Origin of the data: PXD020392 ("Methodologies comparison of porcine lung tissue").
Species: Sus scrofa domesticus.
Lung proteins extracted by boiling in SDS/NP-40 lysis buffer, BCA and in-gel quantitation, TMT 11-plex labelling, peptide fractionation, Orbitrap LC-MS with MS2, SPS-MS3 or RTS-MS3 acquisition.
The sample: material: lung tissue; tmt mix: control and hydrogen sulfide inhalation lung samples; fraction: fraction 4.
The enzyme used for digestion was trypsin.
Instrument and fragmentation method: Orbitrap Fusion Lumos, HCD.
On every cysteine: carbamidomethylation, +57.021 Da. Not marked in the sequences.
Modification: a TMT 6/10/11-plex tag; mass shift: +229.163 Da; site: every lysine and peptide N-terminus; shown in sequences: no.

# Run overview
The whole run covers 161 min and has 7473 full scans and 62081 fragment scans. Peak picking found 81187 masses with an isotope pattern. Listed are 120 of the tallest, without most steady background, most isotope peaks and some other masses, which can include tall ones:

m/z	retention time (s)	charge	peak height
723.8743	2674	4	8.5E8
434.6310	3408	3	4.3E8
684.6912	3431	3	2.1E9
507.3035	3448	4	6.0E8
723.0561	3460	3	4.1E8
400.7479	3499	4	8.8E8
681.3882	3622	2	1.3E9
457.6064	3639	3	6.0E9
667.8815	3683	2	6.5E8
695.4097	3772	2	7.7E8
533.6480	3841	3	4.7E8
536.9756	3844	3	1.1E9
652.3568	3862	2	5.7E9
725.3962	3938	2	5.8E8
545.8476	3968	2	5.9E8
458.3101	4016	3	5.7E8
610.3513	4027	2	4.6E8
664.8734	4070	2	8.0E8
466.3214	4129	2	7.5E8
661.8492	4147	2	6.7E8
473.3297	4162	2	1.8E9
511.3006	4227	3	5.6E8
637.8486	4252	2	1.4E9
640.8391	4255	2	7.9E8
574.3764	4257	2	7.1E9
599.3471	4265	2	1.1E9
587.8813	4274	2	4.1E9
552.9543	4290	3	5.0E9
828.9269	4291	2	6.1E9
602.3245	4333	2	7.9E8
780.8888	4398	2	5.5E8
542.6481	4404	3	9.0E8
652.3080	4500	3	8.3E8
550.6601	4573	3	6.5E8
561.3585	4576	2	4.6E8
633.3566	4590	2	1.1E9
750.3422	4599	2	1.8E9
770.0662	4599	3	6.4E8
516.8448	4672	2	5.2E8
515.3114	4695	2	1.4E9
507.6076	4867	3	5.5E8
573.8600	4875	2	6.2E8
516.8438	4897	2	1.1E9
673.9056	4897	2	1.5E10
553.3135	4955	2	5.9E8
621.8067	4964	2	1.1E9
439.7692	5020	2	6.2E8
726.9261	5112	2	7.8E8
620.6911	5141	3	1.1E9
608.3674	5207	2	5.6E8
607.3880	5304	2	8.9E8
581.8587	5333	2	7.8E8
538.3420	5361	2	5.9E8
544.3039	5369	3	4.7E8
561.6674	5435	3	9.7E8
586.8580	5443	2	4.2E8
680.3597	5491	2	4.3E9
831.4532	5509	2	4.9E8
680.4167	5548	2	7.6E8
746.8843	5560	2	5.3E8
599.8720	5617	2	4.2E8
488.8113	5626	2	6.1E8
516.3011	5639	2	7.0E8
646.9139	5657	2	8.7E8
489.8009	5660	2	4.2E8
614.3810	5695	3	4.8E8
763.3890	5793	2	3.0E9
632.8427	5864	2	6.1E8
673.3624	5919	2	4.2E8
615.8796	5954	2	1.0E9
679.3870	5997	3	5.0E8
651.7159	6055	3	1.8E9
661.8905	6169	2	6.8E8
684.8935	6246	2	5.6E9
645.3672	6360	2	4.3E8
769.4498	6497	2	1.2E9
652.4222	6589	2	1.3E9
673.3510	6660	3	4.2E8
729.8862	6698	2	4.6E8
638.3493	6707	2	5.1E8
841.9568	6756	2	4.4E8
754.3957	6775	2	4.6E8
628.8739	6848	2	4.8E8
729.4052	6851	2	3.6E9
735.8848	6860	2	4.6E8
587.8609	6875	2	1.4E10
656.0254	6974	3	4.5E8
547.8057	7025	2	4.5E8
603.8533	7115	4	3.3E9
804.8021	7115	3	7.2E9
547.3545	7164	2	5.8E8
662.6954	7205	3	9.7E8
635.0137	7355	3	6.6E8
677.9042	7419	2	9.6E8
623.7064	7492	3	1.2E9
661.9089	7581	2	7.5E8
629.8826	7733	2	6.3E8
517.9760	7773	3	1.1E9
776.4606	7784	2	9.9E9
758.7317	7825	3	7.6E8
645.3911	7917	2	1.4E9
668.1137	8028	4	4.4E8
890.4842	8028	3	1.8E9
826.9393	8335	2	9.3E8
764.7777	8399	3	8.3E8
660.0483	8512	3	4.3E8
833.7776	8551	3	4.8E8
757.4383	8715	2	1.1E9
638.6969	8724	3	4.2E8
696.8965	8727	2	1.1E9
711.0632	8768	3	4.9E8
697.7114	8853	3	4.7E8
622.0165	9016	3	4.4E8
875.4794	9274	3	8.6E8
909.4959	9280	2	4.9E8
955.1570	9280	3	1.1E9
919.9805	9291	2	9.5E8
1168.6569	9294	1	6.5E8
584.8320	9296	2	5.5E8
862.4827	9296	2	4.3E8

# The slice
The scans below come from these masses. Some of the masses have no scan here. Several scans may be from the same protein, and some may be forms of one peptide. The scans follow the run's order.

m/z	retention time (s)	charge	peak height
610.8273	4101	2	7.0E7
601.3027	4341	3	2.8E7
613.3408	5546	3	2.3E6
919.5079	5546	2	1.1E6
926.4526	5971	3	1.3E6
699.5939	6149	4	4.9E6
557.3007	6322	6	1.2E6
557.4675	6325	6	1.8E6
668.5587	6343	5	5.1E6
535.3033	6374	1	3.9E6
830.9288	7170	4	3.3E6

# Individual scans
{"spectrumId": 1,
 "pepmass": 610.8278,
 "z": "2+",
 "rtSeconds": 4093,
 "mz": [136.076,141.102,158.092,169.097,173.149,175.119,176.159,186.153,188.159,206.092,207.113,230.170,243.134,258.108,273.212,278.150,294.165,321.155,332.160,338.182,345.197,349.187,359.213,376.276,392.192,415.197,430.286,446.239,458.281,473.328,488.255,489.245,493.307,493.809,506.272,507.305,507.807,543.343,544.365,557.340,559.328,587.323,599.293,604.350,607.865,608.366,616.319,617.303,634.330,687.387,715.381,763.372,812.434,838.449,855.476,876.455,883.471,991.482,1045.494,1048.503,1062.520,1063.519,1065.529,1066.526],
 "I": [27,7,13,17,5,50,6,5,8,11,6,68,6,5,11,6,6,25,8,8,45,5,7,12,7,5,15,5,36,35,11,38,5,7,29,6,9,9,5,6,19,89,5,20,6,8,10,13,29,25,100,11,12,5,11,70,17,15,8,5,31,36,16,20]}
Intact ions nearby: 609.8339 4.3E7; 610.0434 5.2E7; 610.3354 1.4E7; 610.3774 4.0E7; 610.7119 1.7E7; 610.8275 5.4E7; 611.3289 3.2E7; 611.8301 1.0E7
Best candidate: DLEQPAYR (secure)
Fragment matches: 175.119 -> y1; 338.182 -> y2; 506.272 -> y4; 634.330 -> y5; 763.372 -> y6; 876.455 -> y7; 345.197 -> b1; 458.281 -> b2; 587.323 -> b3; 715.381 -> b4; 812.434 -> b5; 883.471 -> b6; 158.092 -> y1-17; 321.155 -> y2-17; 392.192 -> y3-17; 489.245 -> y4-17; 617.303 -> y5-17; 430.286 -> a2; 559.328 -> a3; 687.387 -> a4; 855.476 -> a6; 141.102 -> internal-PA-28; 169.097 -> internal-PA; 243.134 -> internal-LE; 258.108 -> internal-EQ; 332.160 -> internal-PAY; 136.076 -> immonium Y; 230.170 -> whole tag

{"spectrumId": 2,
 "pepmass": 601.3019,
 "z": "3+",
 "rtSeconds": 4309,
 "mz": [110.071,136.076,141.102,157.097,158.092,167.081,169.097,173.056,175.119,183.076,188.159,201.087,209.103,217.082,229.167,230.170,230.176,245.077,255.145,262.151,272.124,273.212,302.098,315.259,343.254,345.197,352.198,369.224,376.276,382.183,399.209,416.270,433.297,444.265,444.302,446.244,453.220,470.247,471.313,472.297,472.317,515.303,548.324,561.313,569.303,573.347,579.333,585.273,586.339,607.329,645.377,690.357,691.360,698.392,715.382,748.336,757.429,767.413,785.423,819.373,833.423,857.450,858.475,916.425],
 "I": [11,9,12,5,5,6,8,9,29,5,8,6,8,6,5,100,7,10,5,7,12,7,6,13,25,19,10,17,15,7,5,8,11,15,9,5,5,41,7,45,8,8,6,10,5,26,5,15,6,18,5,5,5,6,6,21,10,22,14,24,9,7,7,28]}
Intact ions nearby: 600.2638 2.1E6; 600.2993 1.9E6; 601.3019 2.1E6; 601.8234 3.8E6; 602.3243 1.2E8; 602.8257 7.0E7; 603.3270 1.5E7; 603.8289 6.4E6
Best candidate: LEEPSTPAYDAHSR (secure)
Fragment matches: 175.119 -> y1; 262.151 -> y2; 399.209 -> y3; 470.247 -> y4; 585.273 -> y5; 748.336 -> y6; 819.373 -> y7; 916.425 -> y8; 343.254 -> b1; 472.297 -> b2; 698.392 -> b4; 785.423 -> b5; 158.092 -> y1-17; 382.183 -> y3-17; 453.220 -> y4-17; 767.413 -> b5-18; 315.259 -> a1; 444.302 -> a2; 573.347 -> a3; 757.429 -> a5; 141.102 -> internal-PA-28; 169.097 -> internal-PA; 209.103 -> internal-AH; 110.071 -> immonium H; 136.076 -> immonium Y; 230.170 -> whole tag

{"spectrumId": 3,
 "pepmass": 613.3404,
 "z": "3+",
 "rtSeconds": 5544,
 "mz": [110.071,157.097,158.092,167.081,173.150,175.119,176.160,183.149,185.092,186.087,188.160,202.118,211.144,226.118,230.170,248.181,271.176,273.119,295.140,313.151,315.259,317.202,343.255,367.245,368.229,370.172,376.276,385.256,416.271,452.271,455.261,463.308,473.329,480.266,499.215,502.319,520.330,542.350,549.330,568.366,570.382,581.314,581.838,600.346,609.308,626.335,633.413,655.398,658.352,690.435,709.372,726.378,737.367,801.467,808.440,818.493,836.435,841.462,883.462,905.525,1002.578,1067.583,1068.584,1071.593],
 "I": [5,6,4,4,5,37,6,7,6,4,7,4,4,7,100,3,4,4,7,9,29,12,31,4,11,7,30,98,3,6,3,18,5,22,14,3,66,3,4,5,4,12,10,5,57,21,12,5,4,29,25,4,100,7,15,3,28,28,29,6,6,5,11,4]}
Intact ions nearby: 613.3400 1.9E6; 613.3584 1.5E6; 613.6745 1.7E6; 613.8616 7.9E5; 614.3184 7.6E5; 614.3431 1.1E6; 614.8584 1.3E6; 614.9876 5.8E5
Best candidate: SYEQVPSQGLGSK (secure)
Fragment matches: 376.276 -> y1; 463.308 -> y2; 520.330 -> y3; 633.413 -> y4; 690.435 -> y5; 818.493 -> y6; 905.525 -> y7; 1002.578 -> y8; 317.202 -> b1; 480.266 -> b2; 609.308 -> b3; 737.367 -> b4; 836.435 -> b5; 502.319 -> y3-18; 801.467 -> y6-17; 452.271 -> a2; 581.314 -> a3; 709.372 -> a4; 808.440 -> a5; 157.097 -> internal-PS-28; 158.092 -> internal-QG-28; 167.081 -> internal-PS-18; 185.092 -> internal-PS; 186.087 -> internal-QG; 273.119 -> internal-SQG; 295.140 -> internal-PSQ-18; 313.151 -> internal-PSQ; 370.172 -> internal-PSQG; 230.170 -> whole tag

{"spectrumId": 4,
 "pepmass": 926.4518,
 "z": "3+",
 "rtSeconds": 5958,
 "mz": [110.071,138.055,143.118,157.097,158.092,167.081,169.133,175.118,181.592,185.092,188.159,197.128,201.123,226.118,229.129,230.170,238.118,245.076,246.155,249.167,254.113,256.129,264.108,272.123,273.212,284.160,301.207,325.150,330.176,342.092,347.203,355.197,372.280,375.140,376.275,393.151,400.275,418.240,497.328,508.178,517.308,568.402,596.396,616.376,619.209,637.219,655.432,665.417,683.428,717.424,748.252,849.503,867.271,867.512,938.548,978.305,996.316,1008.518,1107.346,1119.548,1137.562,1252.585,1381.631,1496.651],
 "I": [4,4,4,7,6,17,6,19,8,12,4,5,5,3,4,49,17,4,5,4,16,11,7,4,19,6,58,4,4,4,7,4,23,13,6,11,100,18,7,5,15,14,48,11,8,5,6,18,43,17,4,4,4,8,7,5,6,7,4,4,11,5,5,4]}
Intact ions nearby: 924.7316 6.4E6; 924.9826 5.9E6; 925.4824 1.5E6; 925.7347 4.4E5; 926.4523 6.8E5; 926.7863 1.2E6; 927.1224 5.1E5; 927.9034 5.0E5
Best candidate: AVPVSPSAVEDDEDED(-18.01)GHTVVATAR (favoured)
Fragment matches: 175.118 -> y1; 246.155 -> y2; 347.203 -> y3; 418.240 -> y4; 517.308 -> y5; 616.376 -> y6; 717.424 -> y7; 1008.518 -> y10; 1137.562 -> y11; 1252.585 -> y12; 1381.631 -> y13; 1496.651 -> y14; 301.207 -> b1; 400.275 -> b2; 497.328 -> b3; 596.396 -> b4; 683.428 -> b5; 867.512 -> b7; 938.548 -> b8; 158.092 -> y1-17; 229.129 -> y2-17; 330.176 -> y3-17; 1119.548 -> y11-18; 665.417 -> b5-18; 849.503 -> b7-18; 273.212 -> a1; 372.280 -> a2; 568.402 -> a4; 655.432 -> a5; 157.097 -> internal-SP-28; 167.081 -> internal-SP-18; 169.133 -> internal-VP-28; 185.092 -> internal-SP; 197.128 -> internal-VP; 201.123 -> internal-TV; 238.118 -> internal-PSA-18; 245.076 -> internal-ED; 254.113 -> internal-SPS-18; 256.129 -> internal-PSA; 272.123 -> internal-SPS; 284.160 -> internal-PVS; 342.092 -> internal-DED(-18.01); 355.197 -> internal-PSAV; 393.151 -> internal-D(-18.01)GHT; 110.071 -> immonium H; 230.170 -> whole tag

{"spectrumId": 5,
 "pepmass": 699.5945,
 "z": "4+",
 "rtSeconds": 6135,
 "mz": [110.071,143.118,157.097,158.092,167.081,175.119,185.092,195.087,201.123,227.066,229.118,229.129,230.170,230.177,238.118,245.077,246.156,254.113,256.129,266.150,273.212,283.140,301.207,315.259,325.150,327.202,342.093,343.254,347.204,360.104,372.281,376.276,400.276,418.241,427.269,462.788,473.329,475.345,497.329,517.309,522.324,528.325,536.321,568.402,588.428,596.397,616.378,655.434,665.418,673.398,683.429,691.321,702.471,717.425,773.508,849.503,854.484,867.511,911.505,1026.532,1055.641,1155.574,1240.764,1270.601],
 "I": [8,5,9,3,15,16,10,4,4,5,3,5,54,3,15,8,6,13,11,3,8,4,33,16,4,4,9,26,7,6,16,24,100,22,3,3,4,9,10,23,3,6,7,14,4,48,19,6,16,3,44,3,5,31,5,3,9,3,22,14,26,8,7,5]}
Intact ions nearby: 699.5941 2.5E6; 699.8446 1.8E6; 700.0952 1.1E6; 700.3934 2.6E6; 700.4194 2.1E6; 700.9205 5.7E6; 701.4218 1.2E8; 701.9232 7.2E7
Best candidate: AVPVSPSAVEDDEDEDGHTVVATAR (secure)
Fragment matches: 175.119 -> y1; 246.156 -> y2; 347.204 -> y3; 418.241 -> y4; 517.309 -> y5; 616.378 -> y6; 717.425 -> y7; 854.484 -> y8; 911.505 -> y9; 1026.532 -> y10; 1155.574 -> y11; 1270.601 -> y12; 301.207 -> b1; 400.276 -> b2; 497.329 -> b3; 596.397 -> b4; 683.429 -> b5; 867.511 -> b7; 158.092 -> y1-17; 229.129 -> y2-17; 691.321 -> y13-18(2+); 665.418 -> b5-18; 849.503 -> b7-18; 273.212 -> a1; 372.281 -> a2; 568.402 -> a4; 655.434 -> a5; 157.097 -> internal-SP-28; 167.081 -> internal-SP-18; 185.092 -> internal-SP; 195.087 -> internal-GH; 201.123 -> internal-TV; 227.066 -> internal-ED-18; 229.118 -> internal-VE; 238.118 -> internal-PSA-18; 245.077 -> internal-ED; 256.129 -> internal-PSA; 342.093 -> internal-EDD-18; 360.104 -> internal-EDD; 110.071 -> immonium H; 230.170 -> whole tag
Another precursor seems to contribute: LPGQANLVK, charge 2, m/z 699.45; its peaks: 376.276 -> y1; 475.345 -> y2; 588.428 -> y3; 702.471 -> y4; 773.508 -> y5; 1055.641 -> y8

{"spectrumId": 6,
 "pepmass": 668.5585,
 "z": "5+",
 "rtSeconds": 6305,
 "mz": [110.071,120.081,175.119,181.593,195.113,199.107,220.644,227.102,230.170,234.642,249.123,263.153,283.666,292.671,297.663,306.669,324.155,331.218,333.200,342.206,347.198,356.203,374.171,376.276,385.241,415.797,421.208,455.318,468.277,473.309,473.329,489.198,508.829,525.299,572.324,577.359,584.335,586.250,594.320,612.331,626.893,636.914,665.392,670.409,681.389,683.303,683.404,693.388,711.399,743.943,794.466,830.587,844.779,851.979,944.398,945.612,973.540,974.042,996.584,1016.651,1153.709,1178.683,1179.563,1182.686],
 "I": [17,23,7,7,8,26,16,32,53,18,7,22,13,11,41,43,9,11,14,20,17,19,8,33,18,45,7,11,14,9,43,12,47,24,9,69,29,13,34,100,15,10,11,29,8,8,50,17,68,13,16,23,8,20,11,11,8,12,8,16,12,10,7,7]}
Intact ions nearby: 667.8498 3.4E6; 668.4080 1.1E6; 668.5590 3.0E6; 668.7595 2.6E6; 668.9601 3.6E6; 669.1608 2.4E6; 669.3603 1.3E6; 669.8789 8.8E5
Best candidate: THGSVPPPEFDSGVDTFSVHADKPK (secure)
Fragment matches: 376.276 -> y1; 473.329 -> y2; 830.587 -> y3; 415.797 -> y3(2+); 945.612 -> y4; 473.309 -> y4(2+); 1016.651 -> y5; 508.829 -> y5(2+); 1153.709 -> y6; 577.359 -> y6(2+); 385.241 -> y6(3+); 626.893 -> y7(2+); 670.409 -> y8(2+); 743.943 -> y9(2+); 794.466 -> y10(2+); 851.979 -> y11(2+); 973.540 -> y14(2+); 331.218 -> b1; 468.277 -> b2; 234.642 -> b2(2+); 525.299 -> b3; 263.153 -> b3(2+); 612.331 -> b4; 306.669 -> b4(2+); 711.399 -> b5; 356.203 -> b5(2+); 455.318 -> y2-18; 594.320 -> b4-18; 297.663 -> b4-18(2+); 693.388 -> b5-18; 347.198 -> b5-18(2+); 584.335 -> a4; 683.404 -> a5; 195.113 -> internal-PP; 199.107 -> internal-PE-28; 227.102 -> internal-PE; 249.123 -> internal-TF; 324.155 -> internal-PPE; 374.171 -> internal-PEF; 421.208 -> internal-PPPE; 489.198 -> internal-PEFD; 586.250 -> internal-PPEFD; 681.389 -> internal-HADK; 683.303 -> internal-PPPEFD; 110.071 -> immonium H; 120.081 -> immonium F; 230.170 -> whole tag; 974.042 -> y14(2+) 13C

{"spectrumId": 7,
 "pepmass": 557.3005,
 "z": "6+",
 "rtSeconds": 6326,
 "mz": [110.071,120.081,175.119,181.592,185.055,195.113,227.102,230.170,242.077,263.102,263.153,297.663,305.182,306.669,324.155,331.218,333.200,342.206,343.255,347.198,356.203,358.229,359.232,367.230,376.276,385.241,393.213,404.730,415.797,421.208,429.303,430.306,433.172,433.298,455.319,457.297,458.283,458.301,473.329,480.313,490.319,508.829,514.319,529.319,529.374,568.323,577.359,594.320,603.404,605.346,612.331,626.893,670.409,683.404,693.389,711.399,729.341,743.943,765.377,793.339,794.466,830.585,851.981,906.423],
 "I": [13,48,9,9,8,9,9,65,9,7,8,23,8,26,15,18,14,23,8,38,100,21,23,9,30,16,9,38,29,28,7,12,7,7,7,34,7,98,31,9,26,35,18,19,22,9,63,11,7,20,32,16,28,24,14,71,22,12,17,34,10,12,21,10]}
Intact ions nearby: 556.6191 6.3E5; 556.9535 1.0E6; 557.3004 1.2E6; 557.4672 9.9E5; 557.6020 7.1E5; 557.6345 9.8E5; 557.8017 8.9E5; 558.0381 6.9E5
Same neutral mass as scan 6, in a different charge state and at about the same time. Shared peaks include scan 6's y5(2+), y6(2+), y6(3+), y7(2+), y8(2+), y9(2+), y10(2+) and y11(2+).
Best candidate: THGSVPPPEFDSGVDTFSVHADKPK (secure)
Fragment matches: 376.276 -> y1; 473.329 -> y2; 830.585 -> y3; 415.797 -> y3(2+); 508.829 -> y5(2+); 577.359 -> y6(2+); 385.241 -> y6(3+); 626.893 -> y7(2+); 670.409 -> y8(2+); 743.943 -> y9(2+); 794.466 -> y10(2+); 851.981 -> y11(2+); 568.323 -> y11(3+); 331.218 -> b1; 263.153 -> b3(2+); 612.331 -> b4; 306.669 -> b4(2+); 711.399 -> b5; 356.203 -> b5(2+); 404.730 -> b6(2+); 455.319 -> y2-18; 594.320 -> b4-18; 297.663 -> b4-18(2+); 693.389 -> b5-18; 347.198 -> b5-18(2+); 683.404 -> a5; 195.113 -> internal-PP; 227.102 -> internal-PE; 263.102 -> internal-FD; 324.155 -> internal-PPE; 421.208 -> internal-PPPE; 110.071 -> immonium H; 120.081 -> immonium F; 230.170 -> whole tag

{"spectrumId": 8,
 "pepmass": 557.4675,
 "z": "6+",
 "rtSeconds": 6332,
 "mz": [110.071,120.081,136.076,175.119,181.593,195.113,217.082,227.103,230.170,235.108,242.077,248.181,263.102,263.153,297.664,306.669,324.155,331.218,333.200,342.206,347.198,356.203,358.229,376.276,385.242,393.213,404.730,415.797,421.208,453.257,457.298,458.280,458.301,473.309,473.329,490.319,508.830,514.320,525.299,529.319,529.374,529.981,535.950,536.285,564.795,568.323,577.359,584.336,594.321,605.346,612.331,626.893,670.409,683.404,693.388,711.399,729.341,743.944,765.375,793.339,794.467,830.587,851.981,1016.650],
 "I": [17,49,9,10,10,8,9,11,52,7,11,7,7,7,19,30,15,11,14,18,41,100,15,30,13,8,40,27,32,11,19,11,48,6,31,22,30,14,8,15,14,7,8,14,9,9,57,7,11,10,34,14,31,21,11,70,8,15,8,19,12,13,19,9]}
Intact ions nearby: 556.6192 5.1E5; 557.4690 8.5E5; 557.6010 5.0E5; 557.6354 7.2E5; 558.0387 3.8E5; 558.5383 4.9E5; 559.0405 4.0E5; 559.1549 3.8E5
Best candidate: THGSVPPPEFDSGVDTFSVHADKPK with an M+1 precursor (secure)
Fragment matches: 376.276 -> y1; 473.329 -> y2; 830.587 -> y3; 415.797 -> y3(2+); 473.309 -> y4(2+); 1016.650 -> y5; 508.830 -> y5(2+); 577.359 -> y6(2+); 385.242 -> y6(3+); 626.893 -> y7(2+); 670.409 -> y8(2+); 743.944 -> y9(2+); 794.467 -> y10(2+); 529.981 -> y10(3+); 851.981 -> y11(2+); 568.323 -> y11(3+); 331.218 -> b1; 525.299 -> b3; 263.153 -> b3(2+); 612.331 -> b4; 306.669 -> b4(2+); 711.399 -> b5; 356.203 -> b5(2+); 404.730 -> b6(2+); 453.257 -> b7(2+); 594.321 -> b4-18; 297.664 -> b4-18(2+); 693.388 -> b5-18; 347.198 -> b5-18(2+); 584.336 -> a4; 683.404 -> a5; 195.113 -> internal-PP; 217.082 -> internal-DT; 227.103 -> internal-PE; 235.108 -> internal-FS; 263.102 -> internal-FD; 324.155 -> internal-PPE; 421.208 -> internal-PPPE; 110.071 -> immonium H; 120.081 -> immonium F; 230.170 -> whole tag

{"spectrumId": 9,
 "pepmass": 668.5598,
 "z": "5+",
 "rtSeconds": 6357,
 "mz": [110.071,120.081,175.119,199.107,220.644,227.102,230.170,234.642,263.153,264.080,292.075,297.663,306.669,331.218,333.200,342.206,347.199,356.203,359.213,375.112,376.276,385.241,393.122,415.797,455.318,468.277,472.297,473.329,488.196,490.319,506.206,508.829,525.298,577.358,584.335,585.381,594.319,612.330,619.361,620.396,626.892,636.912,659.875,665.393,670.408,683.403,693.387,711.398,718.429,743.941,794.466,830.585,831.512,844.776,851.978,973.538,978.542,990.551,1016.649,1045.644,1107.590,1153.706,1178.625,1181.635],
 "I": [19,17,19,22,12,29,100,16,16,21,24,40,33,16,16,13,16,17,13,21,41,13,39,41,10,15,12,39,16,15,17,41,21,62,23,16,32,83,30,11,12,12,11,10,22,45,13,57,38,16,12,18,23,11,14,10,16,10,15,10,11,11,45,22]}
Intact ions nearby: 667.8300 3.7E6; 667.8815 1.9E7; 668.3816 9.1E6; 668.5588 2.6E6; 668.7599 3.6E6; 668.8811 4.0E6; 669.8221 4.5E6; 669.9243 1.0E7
Same neutral mass as scan 7, in a different charge state. Recurring here: that scan's y5(2+), y6(2+), y6(3+), y7(2+), y8(2+), y9(2+), y10(2+) and y11(2+).
Best candidate: THGSVPPPEFDSGVDTFSVHADKPK (secure)
Fragment matches: 376.276 -> y1; 473.329 -> y2; 830.585 -> y3; 415.797 -> y3(2+); 1016.649 -> y5; 508.829 -> y5(2+); 1153.706 -> y6; 577.358 -> y6(2+); 385.241 -> y6(3+); 626.892 -> y7(2+); 670.408 -> y8(2+); 743.941 -> y9(2+); 794.466 -> y10(2+); 851.978 -> y11(2+); 973.538 -> y14(2+); 331.218 -> b1; 468.277 -> b2; 234.642 -> b2(2+); 525.298 -> b3; 263.153 -> b3(2+); 612.330 -> b4; 306.669 -> b4(2+); 711.398 -> b5; 356.203 -> b5(2+); 455.318 -> y2-18; 594.319 -> b4-18; 297.663 -> b4-18(2+); 693.387 -> b5-18; 347.199 -> b5-18(2+); 584.335 -> a4; 683.403 -> a5; 199.107 -> internal-PE-28; 227.102 -> internal-PE; 110.071 -> immonium H; 120.081 -> immonium F; 230.170 -> whole tag

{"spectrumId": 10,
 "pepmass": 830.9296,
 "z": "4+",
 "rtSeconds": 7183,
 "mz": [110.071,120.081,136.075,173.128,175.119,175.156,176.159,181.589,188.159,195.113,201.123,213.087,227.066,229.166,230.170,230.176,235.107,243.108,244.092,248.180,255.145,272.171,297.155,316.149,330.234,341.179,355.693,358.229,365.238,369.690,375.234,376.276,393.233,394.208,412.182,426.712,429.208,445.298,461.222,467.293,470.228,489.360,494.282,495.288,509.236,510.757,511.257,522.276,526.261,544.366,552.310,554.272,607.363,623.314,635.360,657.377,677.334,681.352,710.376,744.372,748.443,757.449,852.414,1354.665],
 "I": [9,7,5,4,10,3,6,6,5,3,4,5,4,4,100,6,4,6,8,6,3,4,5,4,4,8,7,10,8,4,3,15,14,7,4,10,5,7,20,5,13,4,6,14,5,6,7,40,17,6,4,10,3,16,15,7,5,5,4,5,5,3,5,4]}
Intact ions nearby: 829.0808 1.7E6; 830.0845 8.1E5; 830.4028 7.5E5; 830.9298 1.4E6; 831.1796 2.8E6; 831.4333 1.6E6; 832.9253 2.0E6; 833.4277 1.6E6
Best candidate: GAHGEGNSVSLDFQNSLVSKPDPPPAQN (probable)
Fragment matches: 429.208 -> y4; 526.261 -> y5; 623.314 -> y6; 358.229 -> b2; 495.288 -> b3; 552.310 -> b4; 681.352 -> b5; 341.179 -> b5(2+); 369.690 -> b6(2+); 852.414 -> b7; 426.712 -> b7(2+); 470.228 -> b8(2+); 677.334 -> b12(2+); 243.108 -> y2-18; 244.092 -> y2-17; 412.182 -> y4-17; 509.236 -> y5-17; 461.222 -> b8-18(2+); 510.757 -> b9-18(2+); 554.272 -> b10-18(2+); 330.234 -> a2; 467.293 -> a3; 297.155 -> internal-PAQ; 316.149 -> internal-SLD; 394.208 -> internal-PPAQ; 544.366 -> internal-VSK; 657.377 -> internal-SKPD; 110.071 -> immonium H; 120.081 -> immonium F; 230.170 -> whole tag; 511.257 -> b9-18(2+) 13C

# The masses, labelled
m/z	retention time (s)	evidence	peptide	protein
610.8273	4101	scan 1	DLEQPAYR	TJP1
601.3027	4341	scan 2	LEEPSTPAYDAHSR	TJP1
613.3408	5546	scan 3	SYEQVPSQGLGSK	TJP1
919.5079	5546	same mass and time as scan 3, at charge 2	SYEQVPSQGLGSK	TJP1
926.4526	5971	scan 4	AVPVSPSAVEDDEDED(-18.01)GHTVVATAR (uncertain)	TJP1, if the peptide is right
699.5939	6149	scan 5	AVPVSPSAVEDDEDEDGHTVVATAR	TJP1
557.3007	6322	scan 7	THGSVPPPEFDSGVDTFSVHADKPK	TJP1
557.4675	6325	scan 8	THGSVPPPEFDSGVDTFSVHADKPK with an M+1 precursor	TJP1
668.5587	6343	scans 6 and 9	THGSVPPPEFDSGVDTFSVHADKPK	TJP1
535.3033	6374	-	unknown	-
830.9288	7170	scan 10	GAHGEGNSVSLDFQNSLVSKPDPPPAQN	TJP1

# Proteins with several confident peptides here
- Scans 1, 2, 3, 5, 6, 7, 8, 9 and 10: 6 peptides of Zona occludens protein 1 (TJP1, A0A8D0VFE9). These scans cover residues 1146-1153, 1250-1263, 1291-1303, 1547-1574, 1671-1695 and 1707-1731 of its 1862 residues. Scan 4 may belong here too.